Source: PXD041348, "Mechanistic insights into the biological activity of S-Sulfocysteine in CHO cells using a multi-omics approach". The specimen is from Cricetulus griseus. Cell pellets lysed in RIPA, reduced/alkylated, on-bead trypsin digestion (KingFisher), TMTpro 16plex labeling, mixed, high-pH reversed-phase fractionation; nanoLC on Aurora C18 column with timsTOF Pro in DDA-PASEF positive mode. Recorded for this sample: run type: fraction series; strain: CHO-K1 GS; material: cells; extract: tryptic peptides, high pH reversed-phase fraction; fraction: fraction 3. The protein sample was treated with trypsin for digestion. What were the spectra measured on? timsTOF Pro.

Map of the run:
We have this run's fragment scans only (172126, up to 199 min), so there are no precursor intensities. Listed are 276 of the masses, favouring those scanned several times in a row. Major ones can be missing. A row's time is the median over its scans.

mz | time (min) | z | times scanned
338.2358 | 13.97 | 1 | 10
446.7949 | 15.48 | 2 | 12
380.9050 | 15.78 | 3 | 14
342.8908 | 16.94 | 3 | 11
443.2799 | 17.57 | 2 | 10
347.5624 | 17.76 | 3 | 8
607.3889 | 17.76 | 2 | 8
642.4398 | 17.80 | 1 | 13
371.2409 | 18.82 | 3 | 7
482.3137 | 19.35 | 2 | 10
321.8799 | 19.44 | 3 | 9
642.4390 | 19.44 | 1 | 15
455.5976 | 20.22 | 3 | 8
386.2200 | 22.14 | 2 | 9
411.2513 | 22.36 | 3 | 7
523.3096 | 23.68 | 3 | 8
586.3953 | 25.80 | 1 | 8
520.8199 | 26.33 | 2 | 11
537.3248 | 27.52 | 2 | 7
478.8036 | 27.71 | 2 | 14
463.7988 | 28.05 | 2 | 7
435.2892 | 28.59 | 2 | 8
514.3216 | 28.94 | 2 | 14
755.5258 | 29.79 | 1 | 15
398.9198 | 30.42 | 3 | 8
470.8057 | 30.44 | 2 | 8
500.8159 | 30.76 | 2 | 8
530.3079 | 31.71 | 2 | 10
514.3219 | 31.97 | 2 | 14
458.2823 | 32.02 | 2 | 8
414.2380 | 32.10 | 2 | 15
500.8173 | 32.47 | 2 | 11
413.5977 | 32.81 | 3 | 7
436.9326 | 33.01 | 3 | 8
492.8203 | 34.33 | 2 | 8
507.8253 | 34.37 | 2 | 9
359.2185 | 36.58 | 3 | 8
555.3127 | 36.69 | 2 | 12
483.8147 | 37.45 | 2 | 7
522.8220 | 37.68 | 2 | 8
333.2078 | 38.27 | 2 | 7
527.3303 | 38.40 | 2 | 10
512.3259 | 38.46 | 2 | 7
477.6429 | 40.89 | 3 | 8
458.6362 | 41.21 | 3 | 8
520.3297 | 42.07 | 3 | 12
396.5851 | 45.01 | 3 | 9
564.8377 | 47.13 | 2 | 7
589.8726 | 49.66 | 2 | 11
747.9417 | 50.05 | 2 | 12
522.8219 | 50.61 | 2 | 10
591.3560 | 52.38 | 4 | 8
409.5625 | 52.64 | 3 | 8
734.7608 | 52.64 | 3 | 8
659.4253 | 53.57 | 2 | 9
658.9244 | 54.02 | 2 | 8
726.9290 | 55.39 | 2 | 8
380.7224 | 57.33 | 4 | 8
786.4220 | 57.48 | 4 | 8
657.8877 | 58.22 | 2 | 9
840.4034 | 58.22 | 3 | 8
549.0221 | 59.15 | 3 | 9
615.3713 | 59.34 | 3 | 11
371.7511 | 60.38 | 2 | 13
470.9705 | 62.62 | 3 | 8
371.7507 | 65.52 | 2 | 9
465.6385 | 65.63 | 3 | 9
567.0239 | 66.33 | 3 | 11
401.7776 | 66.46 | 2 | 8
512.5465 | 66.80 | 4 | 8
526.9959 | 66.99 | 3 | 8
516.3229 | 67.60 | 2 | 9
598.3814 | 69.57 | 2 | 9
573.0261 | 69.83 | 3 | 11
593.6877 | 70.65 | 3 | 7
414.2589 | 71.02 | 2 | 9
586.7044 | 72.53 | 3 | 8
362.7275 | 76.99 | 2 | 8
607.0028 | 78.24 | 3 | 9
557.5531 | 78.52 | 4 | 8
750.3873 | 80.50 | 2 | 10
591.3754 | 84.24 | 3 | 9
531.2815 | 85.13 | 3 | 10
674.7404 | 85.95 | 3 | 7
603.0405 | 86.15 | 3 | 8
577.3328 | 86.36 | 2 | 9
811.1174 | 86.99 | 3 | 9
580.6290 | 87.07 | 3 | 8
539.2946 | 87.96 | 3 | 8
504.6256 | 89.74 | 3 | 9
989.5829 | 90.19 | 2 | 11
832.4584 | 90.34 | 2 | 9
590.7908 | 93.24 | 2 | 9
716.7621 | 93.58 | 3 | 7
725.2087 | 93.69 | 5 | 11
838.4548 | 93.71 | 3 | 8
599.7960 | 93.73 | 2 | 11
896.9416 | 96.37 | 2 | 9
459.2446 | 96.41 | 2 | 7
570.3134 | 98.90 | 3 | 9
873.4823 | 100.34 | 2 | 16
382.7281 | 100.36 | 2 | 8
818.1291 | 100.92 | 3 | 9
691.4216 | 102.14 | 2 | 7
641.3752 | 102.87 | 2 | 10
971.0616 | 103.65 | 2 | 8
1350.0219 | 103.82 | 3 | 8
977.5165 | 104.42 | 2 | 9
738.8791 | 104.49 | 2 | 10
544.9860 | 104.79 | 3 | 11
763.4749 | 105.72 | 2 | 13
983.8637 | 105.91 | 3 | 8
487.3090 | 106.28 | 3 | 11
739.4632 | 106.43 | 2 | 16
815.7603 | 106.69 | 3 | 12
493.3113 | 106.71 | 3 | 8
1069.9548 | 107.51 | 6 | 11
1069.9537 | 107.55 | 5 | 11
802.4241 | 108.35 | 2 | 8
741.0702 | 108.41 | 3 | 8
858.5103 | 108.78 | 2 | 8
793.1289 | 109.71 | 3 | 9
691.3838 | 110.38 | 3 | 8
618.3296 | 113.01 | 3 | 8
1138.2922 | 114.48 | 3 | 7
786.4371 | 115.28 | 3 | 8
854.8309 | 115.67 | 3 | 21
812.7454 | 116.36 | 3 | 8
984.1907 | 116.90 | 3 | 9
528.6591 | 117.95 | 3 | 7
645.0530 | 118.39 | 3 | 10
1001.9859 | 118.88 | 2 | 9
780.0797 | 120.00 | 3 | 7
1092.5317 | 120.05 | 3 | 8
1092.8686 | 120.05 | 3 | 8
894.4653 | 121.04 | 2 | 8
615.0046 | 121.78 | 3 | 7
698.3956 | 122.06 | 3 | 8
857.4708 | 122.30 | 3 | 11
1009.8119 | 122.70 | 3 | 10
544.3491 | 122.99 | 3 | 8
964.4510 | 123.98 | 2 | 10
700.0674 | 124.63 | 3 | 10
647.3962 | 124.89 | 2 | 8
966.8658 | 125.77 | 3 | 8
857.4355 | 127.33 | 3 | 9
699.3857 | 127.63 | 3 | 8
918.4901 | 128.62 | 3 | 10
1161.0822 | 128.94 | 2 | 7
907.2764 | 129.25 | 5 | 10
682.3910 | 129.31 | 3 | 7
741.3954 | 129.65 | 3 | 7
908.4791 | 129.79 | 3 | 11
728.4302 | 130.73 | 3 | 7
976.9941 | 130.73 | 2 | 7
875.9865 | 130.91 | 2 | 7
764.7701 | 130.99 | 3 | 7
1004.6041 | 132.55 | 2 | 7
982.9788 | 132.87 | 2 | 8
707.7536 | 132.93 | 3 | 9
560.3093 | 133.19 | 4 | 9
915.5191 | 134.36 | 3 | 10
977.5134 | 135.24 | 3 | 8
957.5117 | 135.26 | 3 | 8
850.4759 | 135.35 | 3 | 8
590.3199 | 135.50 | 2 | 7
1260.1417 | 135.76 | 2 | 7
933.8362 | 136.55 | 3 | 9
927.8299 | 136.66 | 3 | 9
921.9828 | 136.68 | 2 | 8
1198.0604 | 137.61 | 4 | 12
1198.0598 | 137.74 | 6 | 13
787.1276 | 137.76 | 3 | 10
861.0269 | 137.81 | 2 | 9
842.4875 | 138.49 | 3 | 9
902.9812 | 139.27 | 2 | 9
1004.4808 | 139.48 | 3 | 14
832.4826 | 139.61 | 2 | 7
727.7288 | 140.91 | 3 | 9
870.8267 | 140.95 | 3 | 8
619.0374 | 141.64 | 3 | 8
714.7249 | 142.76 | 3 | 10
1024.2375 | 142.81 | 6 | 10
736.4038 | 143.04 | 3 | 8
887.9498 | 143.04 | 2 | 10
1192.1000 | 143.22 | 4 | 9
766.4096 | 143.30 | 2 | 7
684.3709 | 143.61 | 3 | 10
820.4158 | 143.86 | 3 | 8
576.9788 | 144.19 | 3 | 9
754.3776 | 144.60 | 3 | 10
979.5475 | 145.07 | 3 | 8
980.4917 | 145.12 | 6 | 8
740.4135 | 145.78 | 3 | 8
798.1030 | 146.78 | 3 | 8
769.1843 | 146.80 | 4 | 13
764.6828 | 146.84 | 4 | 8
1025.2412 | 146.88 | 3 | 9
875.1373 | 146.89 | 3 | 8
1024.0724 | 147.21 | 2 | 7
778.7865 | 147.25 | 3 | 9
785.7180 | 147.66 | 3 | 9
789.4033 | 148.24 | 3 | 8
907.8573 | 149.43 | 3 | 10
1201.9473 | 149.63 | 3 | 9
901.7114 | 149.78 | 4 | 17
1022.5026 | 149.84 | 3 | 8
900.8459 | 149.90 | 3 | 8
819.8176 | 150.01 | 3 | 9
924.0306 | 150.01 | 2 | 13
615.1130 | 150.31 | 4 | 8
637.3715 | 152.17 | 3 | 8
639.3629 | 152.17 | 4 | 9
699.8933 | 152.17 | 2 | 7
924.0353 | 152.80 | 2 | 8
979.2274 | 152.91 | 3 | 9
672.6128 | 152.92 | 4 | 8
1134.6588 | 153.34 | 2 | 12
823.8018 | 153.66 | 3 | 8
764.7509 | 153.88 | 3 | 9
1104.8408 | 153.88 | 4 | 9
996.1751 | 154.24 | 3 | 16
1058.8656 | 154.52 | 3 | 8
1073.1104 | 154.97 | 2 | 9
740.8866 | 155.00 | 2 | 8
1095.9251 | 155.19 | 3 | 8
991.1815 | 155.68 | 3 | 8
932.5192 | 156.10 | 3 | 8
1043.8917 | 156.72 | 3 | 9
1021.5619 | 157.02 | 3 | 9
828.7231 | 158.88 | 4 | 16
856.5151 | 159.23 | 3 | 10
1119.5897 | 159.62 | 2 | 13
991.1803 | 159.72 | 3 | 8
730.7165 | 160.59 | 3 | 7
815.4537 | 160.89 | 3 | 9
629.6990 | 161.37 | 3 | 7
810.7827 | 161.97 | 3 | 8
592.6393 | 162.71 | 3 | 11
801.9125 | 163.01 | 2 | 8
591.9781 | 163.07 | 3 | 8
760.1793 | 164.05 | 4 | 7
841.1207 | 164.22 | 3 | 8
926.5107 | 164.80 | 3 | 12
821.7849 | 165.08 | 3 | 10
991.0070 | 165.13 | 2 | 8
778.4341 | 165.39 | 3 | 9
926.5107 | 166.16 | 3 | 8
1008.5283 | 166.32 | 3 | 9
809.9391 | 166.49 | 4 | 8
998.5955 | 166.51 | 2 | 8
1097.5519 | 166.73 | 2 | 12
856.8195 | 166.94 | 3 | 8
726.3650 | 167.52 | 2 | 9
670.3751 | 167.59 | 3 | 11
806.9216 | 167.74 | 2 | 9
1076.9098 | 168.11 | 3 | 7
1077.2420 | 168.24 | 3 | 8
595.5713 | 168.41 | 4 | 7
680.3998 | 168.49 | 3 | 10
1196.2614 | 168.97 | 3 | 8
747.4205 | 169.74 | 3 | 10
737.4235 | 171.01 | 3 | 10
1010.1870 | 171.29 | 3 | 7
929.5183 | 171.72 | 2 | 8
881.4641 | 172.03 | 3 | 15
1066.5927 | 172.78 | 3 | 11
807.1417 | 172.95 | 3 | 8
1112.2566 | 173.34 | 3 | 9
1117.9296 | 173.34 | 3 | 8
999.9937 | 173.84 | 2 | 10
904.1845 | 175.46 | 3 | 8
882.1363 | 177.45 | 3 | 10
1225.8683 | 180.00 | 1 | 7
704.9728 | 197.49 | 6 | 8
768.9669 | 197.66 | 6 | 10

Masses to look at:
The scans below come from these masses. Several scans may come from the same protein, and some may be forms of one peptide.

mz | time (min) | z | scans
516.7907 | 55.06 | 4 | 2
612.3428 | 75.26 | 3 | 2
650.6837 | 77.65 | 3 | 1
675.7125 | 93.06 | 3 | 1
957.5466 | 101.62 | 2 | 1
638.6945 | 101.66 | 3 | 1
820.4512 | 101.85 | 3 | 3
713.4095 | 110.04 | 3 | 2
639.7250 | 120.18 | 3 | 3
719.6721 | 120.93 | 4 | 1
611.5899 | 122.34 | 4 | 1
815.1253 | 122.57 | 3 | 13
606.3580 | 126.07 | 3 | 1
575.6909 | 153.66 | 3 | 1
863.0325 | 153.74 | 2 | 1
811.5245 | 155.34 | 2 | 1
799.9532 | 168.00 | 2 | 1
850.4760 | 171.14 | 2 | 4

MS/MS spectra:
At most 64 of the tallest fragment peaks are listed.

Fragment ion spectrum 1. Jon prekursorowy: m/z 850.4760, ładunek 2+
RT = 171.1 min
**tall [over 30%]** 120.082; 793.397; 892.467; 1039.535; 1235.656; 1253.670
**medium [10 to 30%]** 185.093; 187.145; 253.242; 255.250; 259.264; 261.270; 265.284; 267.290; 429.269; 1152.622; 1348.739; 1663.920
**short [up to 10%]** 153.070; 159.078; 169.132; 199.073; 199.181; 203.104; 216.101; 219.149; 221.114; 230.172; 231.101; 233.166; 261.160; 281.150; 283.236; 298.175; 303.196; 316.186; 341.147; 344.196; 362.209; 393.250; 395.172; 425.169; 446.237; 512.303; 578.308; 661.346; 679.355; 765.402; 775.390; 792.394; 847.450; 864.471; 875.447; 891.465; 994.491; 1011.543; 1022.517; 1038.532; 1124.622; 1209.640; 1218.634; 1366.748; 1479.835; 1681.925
Peak assignments:
* 221.11 = y2
* 578.31 = b3
* 679.36 = b4
* 793.40 = b5
* 892.47 = b6
* 1039.54 = b7
* 1152.62 = b8
* 1253.67 = b9
* 1366.75 = b10
* 1479.84 = b11
* 203.10 = y2-H2O
* 316.19 = y3-H2O
* 429.27 = y4-H2O
* 661.35 = b4-H2O
* 775.39 = b5-H2O
* 875.45 = b6-NH3
* 1022.52 = b7-NH3
* 1235.66 = b9-H2O
* 1348.74 = b10-H2O
* 765.40 = a5
* 864.47 = a6
* 1011.54 = a7
* 1124.62 = a8
* 233.17 = int FI-CO
* 261.16 = int FI
* 344.20 = int FIT-H2O
* 362.21 = int FIT
* 120.08 = Imm-F
Candidate: (tmtpro)-GTDTNVFITILTT
P(correct): 0.99

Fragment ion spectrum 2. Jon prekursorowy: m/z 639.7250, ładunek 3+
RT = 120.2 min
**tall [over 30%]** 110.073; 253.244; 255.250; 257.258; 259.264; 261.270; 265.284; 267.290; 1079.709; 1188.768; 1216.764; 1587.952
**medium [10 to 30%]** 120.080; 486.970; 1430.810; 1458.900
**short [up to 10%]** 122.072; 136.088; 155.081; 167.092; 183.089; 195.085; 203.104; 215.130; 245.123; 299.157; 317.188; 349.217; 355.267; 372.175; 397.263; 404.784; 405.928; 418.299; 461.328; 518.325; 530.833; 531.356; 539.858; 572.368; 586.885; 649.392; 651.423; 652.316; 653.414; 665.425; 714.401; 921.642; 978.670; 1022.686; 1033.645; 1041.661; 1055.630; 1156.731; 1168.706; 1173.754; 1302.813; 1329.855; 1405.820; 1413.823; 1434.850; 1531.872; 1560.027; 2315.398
Peak assignments:
* 404.78 = b2^2+
* 921.64 = b3
* 461.33 = b3^2+
* 1022.69 = b4
* 1079.71 = b5
* 1216.76 = b6
* 1329.86 = b7
* 665.43 = b7^2+
* 1458.90 = b8
* 1587.95 = b9
* 531.36 = b5-H2O^2+
* 1188.77 = a6
* 372.18 = int LEE
* 110.07 = Imm-H
Candidate: (tmtpro)-K(tmtpro)ALTGHLEEVVL
P(correct): 0.95

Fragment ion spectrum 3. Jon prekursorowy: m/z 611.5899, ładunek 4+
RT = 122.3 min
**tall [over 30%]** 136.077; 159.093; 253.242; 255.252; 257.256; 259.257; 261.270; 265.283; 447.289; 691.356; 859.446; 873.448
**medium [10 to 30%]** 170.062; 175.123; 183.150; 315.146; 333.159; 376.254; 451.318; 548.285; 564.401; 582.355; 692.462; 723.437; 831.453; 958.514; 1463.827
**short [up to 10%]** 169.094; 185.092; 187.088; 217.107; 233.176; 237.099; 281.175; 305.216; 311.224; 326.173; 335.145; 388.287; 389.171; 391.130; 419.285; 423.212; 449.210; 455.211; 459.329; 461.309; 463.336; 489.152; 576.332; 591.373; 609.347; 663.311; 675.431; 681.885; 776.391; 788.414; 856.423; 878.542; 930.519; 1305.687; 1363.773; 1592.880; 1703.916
Peak assignments:
* 548.29 = y4
* 663.31 = y5
* 776.39 = y6
* 873.45 = y7
* 681.89 = y9^2+
* 1463.83 = y10
* 1592.88 = y11
* 376.25 = b1
* 447.29 = b2
* 723.44 = b4
* 856.42 = y7-NH3
* 788.41 = y11-NH3^2+
* 1703.92 = y12-NH3
* 582.36 = a3
* 326.17 = int PLD
* 455.21 = int PLDE
* 136.08 = Imm-Y
* 305.22 = cleaved tag
Candidate: (tmtpro)-AAYLQETGK(tmtpro)PLDEMLR
P(correct): 0.99

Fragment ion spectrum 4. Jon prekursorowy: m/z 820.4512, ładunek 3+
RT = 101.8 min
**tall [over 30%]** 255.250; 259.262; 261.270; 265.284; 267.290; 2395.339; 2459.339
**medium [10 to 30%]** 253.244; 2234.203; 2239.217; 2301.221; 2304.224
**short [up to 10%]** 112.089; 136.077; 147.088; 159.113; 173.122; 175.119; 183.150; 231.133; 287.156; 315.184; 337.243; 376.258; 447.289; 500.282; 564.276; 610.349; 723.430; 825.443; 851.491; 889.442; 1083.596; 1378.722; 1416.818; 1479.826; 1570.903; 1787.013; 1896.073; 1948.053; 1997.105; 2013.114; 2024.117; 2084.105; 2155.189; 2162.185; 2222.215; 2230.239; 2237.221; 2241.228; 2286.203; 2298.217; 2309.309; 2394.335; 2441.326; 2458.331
Compared with scan 3, the neutral mass is about 16.00 Da heavier. Recurring here: that scan's b1, b2 and b4. Shifted by that mass: scan 3's y4 to 564.28, y7 to 889.44, y10 to 1479.83.
Peak assignments:
* 175.12 = y1
* 564.28 = y4
* 889.44 = y7
* 1479.83 = y10
* 2084.11 = y15
* 376.26 = b1
* 447.29 = b2
* 610.35 = b3
* 723.43 = b4
* 851.49 = b5
* 1570.90 = b9
* 1896.07 = b12
* 500.28 = y4-CH4SO
* 825.44 = y7-CH4SO
* 2459.34 = parent
* 136.08 = Imm-Y
Candidate: (tmtpro)-AAYLQETGK(tmtpro)PLDEM(ox)LR
P(correct): 0.90

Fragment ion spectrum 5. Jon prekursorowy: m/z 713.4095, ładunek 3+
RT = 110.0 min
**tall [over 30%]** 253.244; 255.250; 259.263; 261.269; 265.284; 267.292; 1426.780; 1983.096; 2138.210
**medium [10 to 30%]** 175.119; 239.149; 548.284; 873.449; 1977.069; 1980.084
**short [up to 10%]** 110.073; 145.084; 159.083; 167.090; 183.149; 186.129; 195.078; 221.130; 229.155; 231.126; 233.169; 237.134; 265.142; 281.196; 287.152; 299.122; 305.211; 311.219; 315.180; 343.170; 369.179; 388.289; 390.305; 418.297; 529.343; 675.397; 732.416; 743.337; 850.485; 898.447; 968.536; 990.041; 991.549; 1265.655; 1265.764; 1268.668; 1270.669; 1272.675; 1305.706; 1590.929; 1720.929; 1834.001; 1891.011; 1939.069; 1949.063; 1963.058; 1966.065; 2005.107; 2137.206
Peak assignments:
* 175.12 = y1
* 548.28 = y4
* 873.45 = y7
* 732.42 = y10^2+
* 1720.93 = y12
* 418.30 = b1
* 675.40 = b3
* 1265.76 = b6
* 1590.93 = b9
* 1834.00 = b11-NH3
* 390.31 = a1
* 2138.21 = parent
* 305.21 = cleaved tag
Candidate: (tmtpro)-LQETGK(tmtpro)PLDEMLR
P(correct): 0.50

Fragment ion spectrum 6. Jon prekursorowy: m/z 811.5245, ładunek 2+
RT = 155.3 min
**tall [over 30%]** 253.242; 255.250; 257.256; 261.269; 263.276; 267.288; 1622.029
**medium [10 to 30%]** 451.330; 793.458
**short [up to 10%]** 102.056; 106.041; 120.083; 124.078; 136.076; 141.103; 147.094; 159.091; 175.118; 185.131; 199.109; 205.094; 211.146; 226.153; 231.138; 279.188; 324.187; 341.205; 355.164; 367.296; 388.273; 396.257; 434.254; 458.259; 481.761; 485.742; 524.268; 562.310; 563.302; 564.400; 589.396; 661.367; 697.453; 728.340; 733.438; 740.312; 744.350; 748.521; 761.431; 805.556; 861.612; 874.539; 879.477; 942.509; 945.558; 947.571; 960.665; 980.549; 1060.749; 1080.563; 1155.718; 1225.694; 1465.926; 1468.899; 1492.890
Peak assignments:
* 564.40 = y2
* 748.52 = y4
* 861.61 = y5
* 960.67 = y6
* 434.25 = b1
* 563.30 = b2
* 761.43 = b4
* 945.56 = b6
* 733.44 = a4
* 1622.03 = parent
Candidate: (tmtpro)-EEVVLALLK(tmtpro)
P(correct): 0.80

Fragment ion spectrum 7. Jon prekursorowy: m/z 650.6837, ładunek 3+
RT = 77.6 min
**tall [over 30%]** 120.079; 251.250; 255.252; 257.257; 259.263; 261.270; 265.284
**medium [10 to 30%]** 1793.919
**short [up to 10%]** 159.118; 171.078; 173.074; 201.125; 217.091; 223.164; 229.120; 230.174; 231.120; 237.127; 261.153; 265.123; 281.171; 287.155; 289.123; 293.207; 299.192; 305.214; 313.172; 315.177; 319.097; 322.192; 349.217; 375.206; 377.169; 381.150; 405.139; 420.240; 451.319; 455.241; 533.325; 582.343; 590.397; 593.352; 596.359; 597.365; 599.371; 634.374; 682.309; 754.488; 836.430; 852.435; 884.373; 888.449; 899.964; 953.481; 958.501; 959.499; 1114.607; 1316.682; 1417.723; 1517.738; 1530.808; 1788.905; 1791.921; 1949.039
Peak assignments:
* 451.32 = y1
* 754.49 = y3
* 1114.61 = y7
* 1316.68 = y9
* 1417.72 = y10
* 1530.81 = y11
* 420.24 = b1
* 533.33 = b2
* 634.37 = b3
* 836.43 = b5
* 590.40 = y2-NH3
* 120.08 = Imm-F
* 305.21 = cleaved tag
Candidate: (tmtpro)-DITSDTSGDFRK(tmtpro)
P(correct): 0.90

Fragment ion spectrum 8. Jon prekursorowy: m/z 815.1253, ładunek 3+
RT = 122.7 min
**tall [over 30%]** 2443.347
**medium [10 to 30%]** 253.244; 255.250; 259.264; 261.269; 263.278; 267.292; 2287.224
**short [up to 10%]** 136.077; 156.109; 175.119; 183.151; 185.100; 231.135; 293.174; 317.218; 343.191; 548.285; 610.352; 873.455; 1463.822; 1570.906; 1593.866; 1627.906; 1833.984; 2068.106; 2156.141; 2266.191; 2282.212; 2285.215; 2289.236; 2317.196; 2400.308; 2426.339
Same neutral mass as scan 3, in a different charge state and at about the same time. The peaks in common include scan 3's y4, y7 and y10.
Peak assignments:
* 175.12 = y1
* 548.29 = y4
* 873.46 = y7
* 1463.82 = y10
* 2068.11 = y15
* 610.35 = b3
* 1570.91 = b9
* 2156.14 = b14
* 2443.35 = parent
* 136.08 = Imm-Y
Candidate: (tmtpro)-AAYLQETGK(tmtpro)PLDEMLR
P(correct): 0.90

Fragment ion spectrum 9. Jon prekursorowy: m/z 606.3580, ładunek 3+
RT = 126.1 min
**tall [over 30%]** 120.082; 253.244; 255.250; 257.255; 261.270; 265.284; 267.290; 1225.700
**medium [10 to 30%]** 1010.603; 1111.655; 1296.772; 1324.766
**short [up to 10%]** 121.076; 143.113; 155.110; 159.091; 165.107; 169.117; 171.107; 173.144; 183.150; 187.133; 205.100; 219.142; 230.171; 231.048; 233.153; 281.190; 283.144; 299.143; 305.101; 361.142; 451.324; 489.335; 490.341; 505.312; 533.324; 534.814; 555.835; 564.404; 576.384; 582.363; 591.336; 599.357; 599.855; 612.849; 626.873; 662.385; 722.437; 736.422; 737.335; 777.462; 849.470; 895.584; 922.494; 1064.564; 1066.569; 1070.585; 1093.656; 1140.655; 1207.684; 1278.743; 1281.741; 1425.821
Peak assignments:
* 233.15 = y2
* 922.49 = y8
* 895.58 = b3
* 1010.60 = b4
* 1111.66 = b5
* 1225.70 = b6
* 1324.77 = b7
* 736.42 = b8^2+
* 1093.66 = b5-H2O
* 1207.68 = b6-H2O
* 1296.77 = a7
* 120.08 = Imm-F
Candidate: (tmtpro)-K(tmtpro)GTDTNVFITI
P(correct): 0.99

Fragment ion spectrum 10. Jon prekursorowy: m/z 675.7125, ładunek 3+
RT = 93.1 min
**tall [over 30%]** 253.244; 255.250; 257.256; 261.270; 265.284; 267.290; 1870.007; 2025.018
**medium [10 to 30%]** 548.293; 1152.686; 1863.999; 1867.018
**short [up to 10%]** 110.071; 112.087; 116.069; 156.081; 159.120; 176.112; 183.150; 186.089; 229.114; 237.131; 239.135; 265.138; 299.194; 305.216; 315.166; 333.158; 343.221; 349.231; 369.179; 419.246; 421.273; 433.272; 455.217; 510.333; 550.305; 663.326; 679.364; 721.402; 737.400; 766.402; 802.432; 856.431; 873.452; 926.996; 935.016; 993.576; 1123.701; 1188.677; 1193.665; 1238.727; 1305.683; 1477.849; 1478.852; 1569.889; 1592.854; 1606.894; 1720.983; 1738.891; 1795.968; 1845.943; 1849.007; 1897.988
Compared with scan 3, this peptide measures about 418.21 Da lighter. Shared peaks include scan 3's y4, y5, y7 and y11.
Peak assignments:
* 419.25 = y3
* 548.29 = y4
* 663.33 = y5
* 873.45 = y7
* 1592.85 = y11
* 433.27 = b1
* 1152.69 = b5
* 1477.85 = b8
* 1606.89 = b9
* 856.43 = y7-NH3
* 112.09 = Imm-R-NH3
* 305.22 = cleaved tag
* 1478.85 = b8 isotope
Candidate: (tmtpro)-QETGK(tmtpro)PLDEMLR
P(correct): 0.55

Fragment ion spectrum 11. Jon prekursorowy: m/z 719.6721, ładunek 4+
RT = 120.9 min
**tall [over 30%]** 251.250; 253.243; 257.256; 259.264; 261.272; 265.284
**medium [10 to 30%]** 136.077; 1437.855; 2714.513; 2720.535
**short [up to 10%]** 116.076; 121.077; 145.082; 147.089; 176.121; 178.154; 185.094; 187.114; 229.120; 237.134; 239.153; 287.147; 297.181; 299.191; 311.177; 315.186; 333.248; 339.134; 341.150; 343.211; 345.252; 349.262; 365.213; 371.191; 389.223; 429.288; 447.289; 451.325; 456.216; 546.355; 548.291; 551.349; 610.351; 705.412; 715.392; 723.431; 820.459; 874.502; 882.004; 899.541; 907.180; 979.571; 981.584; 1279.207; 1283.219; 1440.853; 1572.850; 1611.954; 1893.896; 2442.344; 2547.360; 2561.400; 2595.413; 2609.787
Against scan 4, this peptide measures about 416.33 Da heavier. The peaks in common include scan 4's b2, b3 and b4.
Peak assignments:
* 451.33 = y1
* 447.29 = b2
* 610.35 = b3
* 723.43 = b4
* 705.41 = b4-H2O
* 882.00 = b11-H2O^2+
* 136.08 = Imm-Y
Candidate: (tmtpro)-AAYLQETGK(tmtpro)PLDEMLRK(tmtpro)
P(correct): 0.90

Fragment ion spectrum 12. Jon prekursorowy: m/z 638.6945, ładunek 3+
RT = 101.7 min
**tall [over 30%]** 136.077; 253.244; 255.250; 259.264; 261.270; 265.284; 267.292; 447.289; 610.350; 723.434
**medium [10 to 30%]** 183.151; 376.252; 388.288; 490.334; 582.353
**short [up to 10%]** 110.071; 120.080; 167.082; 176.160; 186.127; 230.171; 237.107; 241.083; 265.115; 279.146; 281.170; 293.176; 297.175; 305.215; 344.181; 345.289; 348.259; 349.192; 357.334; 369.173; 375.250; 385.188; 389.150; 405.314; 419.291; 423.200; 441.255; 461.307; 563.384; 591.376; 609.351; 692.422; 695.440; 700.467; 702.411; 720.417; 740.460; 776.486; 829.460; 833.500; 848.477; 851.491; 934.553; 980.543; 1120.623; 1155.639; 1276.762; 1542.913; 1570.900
Relative to scan 3, the neutral mass is about 529.27 Da lighter. Shared peaks include that scan's b1, b2 and b4. Shifted by that mass: that scan's y7 to 344.18 (y3 here), y10 to 934.55 (y6 here).
Peak assignments:
* 344.18 = y3
* 776.49 = y4
* 833.50 = y5
* 934.55 = y6
* 376.25 = b1
* 447.29 = b2
* 610.35 = b3
* 723.43 = b4
* 851.49 = b5
* 980.54 = b6
* 1570.90 = b9
* 348.26 = a1
* 419.29 = a2
* 582.35 = a3
* 695.44 = a4
* 1542.91 = a9
* 591.38 = int TGK(tmtpro)
* 700.47 = int GK(tmtpro)PL
* 720.42 = int ETGK(tmtpro)
* 136.08 = Imm-Y
* 305.22 = cleaved tag
Candidate: (tmtpro)-AAYLQETGK(tmtpro)PLD
P(correct): 0.99

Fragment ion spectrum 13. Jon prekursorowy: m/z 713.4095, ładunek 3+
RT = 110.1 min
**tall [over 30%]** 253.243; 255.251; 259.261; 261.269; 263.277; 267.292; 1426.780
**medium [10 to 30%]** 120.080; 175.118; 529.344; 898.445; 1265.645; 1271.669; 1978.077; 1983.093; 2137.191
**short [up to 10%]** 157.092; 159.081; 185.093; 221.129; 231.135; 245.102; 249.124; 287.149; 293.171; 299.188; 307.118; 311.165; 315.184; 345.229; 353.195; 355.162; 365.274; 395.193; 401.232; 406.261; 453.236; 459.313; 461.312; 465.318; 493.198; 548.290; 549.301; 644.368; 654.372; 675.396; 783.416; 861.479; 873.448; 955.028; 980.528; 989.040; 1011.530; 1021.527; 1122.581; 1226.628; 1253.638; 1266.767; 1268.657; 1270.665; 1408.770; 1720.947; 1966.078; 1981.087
Against scan 8, the neutral mass is about 305.15 Da lighter. Shared peaks include that scan's y1, y4 and y7.
Peak assignments:
* 175.12 = y1
* 548.29 = y4
* 873.45 = y7
* 1720.95 = y12
* 675.40 = b3
* 401.23 = y3-H2O
* 644.37 = y8-H2O^2+
Candidate: (tmtpro)-LQETGK(tmtpro)PLDEMLR
P(correct): 0.50

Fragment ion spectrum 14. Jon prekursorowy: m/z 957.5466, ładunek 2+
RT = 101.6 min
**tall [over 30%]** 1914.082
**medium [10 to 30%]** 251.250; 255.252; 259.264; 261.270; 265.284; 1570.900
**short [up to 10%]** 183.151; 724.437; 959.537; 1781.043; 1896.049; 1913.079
Peak assignments:
* 1570.90 = b9
* 1781.04 = b11
* 1914.08 = parent
Candidate: (tmtpro)-AAYLQETGK(tmtpro)PLD
P(correct): 0.60

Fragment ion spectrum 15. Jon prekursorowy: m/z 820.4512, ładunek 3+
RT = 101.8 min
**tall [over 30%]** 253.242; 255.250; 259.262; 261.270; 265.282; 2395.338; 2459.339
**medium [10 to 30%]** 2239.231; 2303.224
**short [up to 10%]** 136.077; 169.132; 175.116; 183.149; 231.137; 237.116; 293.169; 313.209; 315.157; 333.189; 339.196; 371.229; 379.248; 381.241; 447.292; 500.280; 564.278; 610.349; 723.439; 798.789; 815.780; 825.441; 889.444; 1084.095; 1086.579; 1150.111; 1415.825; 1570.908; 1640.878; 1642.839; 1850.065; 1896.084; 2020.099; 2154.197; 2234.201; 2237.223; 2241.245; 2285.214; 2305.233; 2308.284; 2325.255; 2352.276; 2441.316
Same precursor as scan 4 and at about the same time. Shared peaks include scan 4's b2, b3, b4, b9, b12, y1, y4 and y7.
Peak assignments:
* 175.12 = y1
* 564.28 = y4
* 889.44 = y7
* 447.29 = b2
* 610.35 = b3
* 723.44 = b4
* 1570.91 = b9
* 1896.08 = b12
* 1086.58 = b14^2+
* 2285.21 = b15
* 500.28 = y4-CH4SO
* 825.44 = y7-CH4SO
* 1415.83 = y10-CH4SO
* 2020.10 = y15-CH4SO
* 2459.34 = parent
* 136.08 = Imm-Y
Candidate: (tmtpro)-AAYLQETGK(tmtpro)PLDEM(ox)LR
P(correct): 0.90

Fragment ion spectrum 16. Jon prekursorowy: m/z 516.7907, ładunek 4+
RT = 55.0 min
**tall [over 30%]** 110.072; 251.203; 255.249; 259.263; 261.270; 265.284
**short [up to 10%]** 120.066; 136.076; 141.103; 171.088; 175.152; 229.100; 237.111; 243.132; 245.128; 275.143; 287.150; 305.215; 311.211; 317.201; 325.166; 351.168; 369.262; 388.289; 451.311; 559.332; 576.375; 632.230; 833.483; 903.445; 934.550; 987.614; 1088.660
Peak assignments: none
Candidate: not identified

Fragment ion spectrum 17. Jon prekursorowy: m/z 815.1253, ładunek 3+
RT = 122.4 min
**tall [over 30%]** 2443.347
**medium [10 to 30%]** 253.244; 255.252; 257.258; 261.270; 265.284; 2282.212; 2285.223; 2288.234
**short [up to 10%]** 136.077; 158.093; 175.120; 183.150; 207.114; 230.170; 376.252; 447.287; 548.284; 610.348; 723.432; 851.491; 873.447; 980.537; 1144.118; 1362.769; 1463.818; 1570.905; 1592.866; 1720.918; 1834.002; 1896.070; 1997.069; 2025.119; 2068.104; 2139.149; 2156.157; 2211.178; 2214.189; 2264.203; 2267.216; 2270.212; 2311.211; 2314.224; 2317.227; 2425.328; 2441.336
The same precursor as scan 8 and at about the same time. Recurring here: that scan's b3, b9, b14, y1, y4, y7, y10 and y15.
Peak assignments:
* 175.12 = y1
* 548.28 = y4
* 873.45 = y7
* 1362.77 = y9
* 1463.82 = y10
* 1592.87 = y11
* 1720.92 = y12
* 1834.00 = y13
* 1997.07 = y14
* 2068.10 = y15
* 376.25 = b1
* 447.29 = b2
* 610.35 = b3
* 723.43 = b4
* 851.49 = b5
* 980.54 = b6
* 1570.91 = b9
* 1896.07 = b12
* 2025.12 = b13
* 2156.16 = b14
* 158.09 = y1-NH3
* 2443.35 = parent
* 136.08 = Imm-Y
Candidate: (tmtpro)-AAYLQETGK(tmtpro)PLDEMLR
P(correct): 0.99

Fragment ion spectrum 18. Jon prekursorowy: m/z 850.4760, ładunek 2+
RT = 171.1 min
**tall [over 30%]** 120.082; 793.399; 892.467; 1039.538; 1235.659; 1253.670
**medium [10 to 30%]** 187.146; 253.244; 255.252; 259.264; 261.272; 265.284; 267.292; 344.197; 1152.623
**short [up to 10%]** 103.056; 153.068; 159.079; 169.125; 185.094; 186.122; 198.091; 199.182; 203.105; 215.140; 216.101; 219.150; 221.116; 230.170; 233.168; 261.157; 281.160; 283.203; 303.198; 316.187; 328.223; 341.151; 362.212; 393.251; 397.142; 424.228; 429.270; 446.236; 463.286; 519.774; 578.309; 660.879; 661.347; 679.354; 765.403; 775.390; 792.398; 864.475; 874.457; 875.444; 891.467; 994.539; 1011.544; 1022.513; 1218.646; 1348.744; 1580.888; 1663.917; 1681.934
The same precursor as scan 1 and at about the same time. Recurring here: that scan's b3, b4, b5, b6, b7, b8, b9 and y2.
Peak assignments:
* 221.12 = y2
* 463.29 = b2
* 578.31 = b3
* 679.35 = b4
* 793.40 = b5
* 892.47 = b6
* 1039.54 = b7
* 1152.62 = b8
* 1253.67 = b9
* 1580.89 = b12
* 203.11 = y2-H2O
* 316.19 = y3-H2O
* 429.27 = y4-H2O
* 661.35 = b4-H2O
* 775.39 = b5-H2O
* 874.46 = b6-H2O
* 875.44 = b6-NH3
* 1022.51 = b7-NH3
* 1235.66 = b9-H2O
* 1348.74 = b10-H2O
* 765.40 = a5
* 864.48 = a6
* 1011.54 = a7
* 187.15 = int IT-CO
* 215.14 = int IT
* 328.22 = int ITI
* 120.08 = Imm-F
Candidate: (tmtpro)-GTDTNVFITILTT
P(correct): 0.99

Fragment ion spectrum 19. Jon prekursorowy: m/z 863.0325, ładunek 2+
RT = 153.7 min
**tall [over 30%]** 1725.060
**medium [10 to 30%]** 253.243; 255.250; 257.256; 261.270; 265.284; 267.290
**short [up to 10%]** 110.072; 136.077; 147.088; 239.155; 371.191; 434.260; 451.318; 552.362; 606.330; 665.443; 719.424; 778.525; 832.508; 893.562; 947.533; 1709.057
Peak assignments:
* 451.32 = y1
* 552.36 = y2
* 665.44 = y3
* 778.53 = y4
* 893.56 = y5
* 434.26 = b1
* 606.33 = b3
* 719.42 = b4
* 832.51 = b5
* 947.53 = b6
* 1725.06 = parent
Candidate: (tmtpro)-EATIIDILTK(tmtpro)
P(correct): 0.90

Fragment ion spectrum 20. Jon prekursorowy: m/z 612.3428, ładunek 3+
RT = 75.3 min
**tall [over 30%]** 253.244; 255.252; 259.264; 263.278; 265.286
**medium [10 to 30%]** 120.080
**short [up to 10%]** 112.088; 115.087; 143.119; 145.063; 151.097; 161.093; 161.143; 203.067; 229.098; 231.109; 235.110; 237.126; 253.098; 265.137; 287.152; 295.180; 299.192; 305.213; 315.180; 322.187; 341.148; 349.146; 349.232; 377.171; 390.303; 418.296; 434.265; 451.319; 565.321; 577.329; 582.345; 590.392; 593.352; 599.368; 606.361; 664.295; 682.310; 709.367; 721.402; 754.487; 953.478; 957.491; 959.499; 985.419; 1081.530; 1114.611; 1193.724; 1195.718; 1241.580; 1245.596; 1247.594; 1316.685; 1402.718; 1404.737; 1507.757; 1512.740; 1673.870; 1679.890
Compared with scan 7, the neutral mass is about 115.02 Da lighter. The peaks in common include that scan's y1, y3, y7 and y9. Moved by the same mass: that scan's b2 to 418.30 (b1 here), b5 to 721.40 (b4 here).
Peak assignments:
* 451.32 = y1
* 754.49 = y3
* 1114.61 = y7
* 1316.69 = y9
* 709.37 = y10^2+
* 418.30 = b1
* 721.40 = b4
* 1081.53 = b8
* 590.39 = y2-NH3
* 390.30 = a1
* 112.09 = Imm-R-NH3
* 120.08 = Imm-F
* 305.21 = cleaved tag
Candidate: (tmtpro)-ITSDTSGDFRK(tmtpro)
P(correct): 0.60

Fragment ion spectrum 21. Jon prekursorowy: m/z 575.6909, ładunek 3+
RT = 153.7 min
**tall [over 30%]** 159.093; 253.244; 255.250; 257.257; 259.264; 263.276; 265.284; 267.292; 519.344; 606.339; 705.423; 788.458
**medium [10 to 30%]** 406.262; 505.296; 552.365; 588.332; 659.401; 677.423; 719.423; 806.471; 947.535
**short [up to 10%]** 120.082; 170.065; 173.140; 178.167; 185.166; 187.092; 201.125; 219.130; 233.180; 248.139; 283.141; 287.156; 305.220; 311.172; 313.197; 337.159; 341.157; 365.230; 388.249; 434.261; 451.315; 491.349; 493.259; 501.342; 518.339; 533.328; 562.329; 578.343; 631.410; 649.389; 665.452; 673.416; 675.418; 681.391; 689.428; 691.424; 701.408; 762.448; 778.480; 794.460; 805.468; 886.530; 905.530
Same neutral mass as scan 19, in a different charge state and at about the same time. The peaks in common include that scan's b1, b3, b4, b6, y1, y2 and y3.
Peak assignments:
* 451.32 = y1
* 552.37 = y2
* 665.45 = y3
* 434.26 = b1
* 505.30 = b2
* 606.34 = b3
* 719.42 = b4
* 947.54 = b6
* 588.33 = b3-H2O
* 701.41 = b4-H2O
* 406.26 = a1
* 578.34 = a3
* 691.42 = a4
Candidate: (tmtpro)-EATIIDILTK(tmtpro)
P(correct): 0.90

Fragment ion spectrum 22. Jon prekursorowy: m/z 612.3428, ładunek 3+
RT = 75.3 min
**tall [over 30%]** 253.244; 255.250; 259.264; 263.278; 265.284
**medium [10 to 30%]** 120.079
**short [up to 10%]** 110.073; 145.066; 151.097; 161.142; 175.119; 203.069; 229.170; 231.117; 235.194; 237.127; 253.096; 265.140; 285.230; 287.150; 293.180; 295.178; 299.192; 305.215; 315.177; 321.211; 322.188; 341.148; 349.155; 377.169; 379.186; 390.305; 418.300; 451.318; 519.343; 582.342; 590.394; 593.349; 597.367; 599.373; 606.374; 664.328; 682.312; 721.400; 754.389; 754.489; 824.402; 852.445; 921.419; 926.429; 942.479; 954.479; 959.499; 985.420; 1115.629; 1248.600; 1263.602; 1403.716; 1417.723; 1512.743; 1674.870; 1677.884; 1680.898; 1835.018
Against scan 7, this peptide measures about 115.02 Da lighter. Recurring here: scan 7's y1, y3 and y10. Shifted by that mass: that scan's b2 to 418.30 (b1 here), b3 to 519.34 (b2 here), b5 to 721.40 (b4 here).
Peak assignments:
* 451.32 = y1
* 754.49 = y3
* 1417.72 = y10
* 418.30 = b1
* 519.34 = b2
* 606.37 = b3
* 721.40 = b4
* 590.39 = y2-NH3
* 390.31 = a1
* 1835.02 = parent
* 120.08 = Imm-F
* 305.22 = cleaved tag
Candidate: (tmtpro)-ITSDTSGDFRK(tmtpro)
P(correct): 0.60

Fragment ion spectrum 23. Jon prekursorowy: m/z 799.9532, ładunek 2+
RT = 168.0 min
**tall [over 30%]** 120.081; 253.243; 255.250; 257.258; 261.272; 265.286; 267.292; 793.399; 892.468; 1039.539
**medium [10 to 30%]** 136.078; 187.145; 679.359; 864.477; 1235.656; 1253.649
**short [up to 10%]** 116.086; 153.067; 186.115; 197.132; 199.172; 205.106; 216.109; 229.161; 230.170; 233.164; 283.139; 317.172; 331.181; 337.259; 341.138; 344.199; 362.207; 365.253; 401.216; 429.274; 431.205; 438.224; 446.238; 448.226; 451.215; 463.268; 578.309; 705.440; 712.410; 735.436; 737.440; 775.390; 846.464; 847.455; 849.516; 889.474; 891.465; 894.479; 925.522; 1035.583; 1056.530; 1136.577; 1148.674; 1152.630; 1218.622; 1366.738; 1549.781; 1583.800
Compared with scan 1, this peptide measures about 101.05 Da lighter. Recurring here: that scan's b3, b4, b5, b6, b7, b8, b9 and b10.
Peak assignments:
* 578.31 = b3
* 679.36 = b4
* 793.40 = b5
* 892.47 = b6
* 1039.54 = b7
* 1152.63 = b8
* 1253.65 = b9
* 1366.74 = b10
* 429.27 = y4-H2O
* 775.39 = b5-H2O
* 1235.66 = b9-H2O
* 864.48 = a6
* 344.20 = int FIT-H2O
* 362.21 = int FIT
* 120.08 = Imm-F
Candidate: (tmtpro)-GTDTNVFITILT
P(correct): 0.99

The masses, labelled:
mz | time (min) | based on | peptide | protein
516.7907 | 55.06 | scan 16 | not assigned | -
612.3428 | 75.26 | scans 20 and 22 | (tmtpro)-ITSDTSGDFRK(tmtpro) (uncertain) | Anxa1, if the peptide is right
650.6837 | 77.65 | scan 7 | (tmtpro)-DITSDTSGDFRK(tmtpro) | Anxa1
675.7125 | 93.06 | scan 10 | (tmtpro)-QETGK(tmtpro)PLDEMLR (uncertain) | Anxa1, if the peptide is right
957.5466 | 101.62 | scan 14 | (tmtpro)-AAYLQETGK(tmtpro)PLD (uncertain) | Anxa1, if the peptide is right
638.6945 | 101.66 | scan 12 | (tmtpro)-AAYLQETGK(tmtpro)PLD | Anxa1
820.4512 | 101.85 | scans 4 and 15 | (tmtpro)-AAYLQETGK(tmtpro)PLDEM(ox)LR | Anxa1
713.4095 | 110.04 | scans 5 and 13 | (tmtpro)-LQETGK(tmtpro)PLDEMLR (uncertain) | Anxa1, if the peptide is right
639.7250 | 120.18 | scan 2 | (tmtpro)-K(tmtpro)ALTGHLEEVVL | Anxa1
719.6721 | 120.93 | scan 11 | (tmtpro)-AAYLQETGK(tmtpro)PLDEMLRK(tmtpro) | Anxa1
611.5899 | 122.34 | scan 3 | (tmtpro)-AAYLQETGK(tmtpro)PLDEMLR | Anxa1
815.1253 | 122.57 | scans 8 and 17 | (tmtpro)-AAYLQETGK(tmtpro)PLDEMLR | Anxa1
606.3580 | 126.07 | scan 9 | (tmtpro)-K(tmtpro)GTDTNVFITI | Anxa1
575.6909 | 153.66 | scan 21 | (tmtpro)-EATIIDILTK(tmtpro) | Anxa1
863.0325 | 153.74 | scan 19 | (tmtpro)-EATIIDILTK(tmtpro) | Anxa1
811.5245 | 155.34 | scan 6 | (tmtpro)-EEVVLALLK(tmtpro) (uncertain) | Anxa1, if the peptide is right
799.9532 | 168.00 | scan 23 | (tmtpro)-GTDTNVFITILT | Anxa1
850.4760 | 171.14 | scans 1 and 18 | (tmtpro)-GTDTNVFITILTT | Anxa1

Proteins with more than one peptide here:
- Scans 1, 2, 3, 4, 7, 8, 9, 11, 12, 15, 17, 18, 19, 21 and 23: 9 peptides of Annexin (Anxa1, G3I5L3). These scans cover residues 62-71, 82-109, 167-178 and 214-227 of its 346 residues. Scans 5, 6, 10, 13, 14, 20 and 22 may belong here too.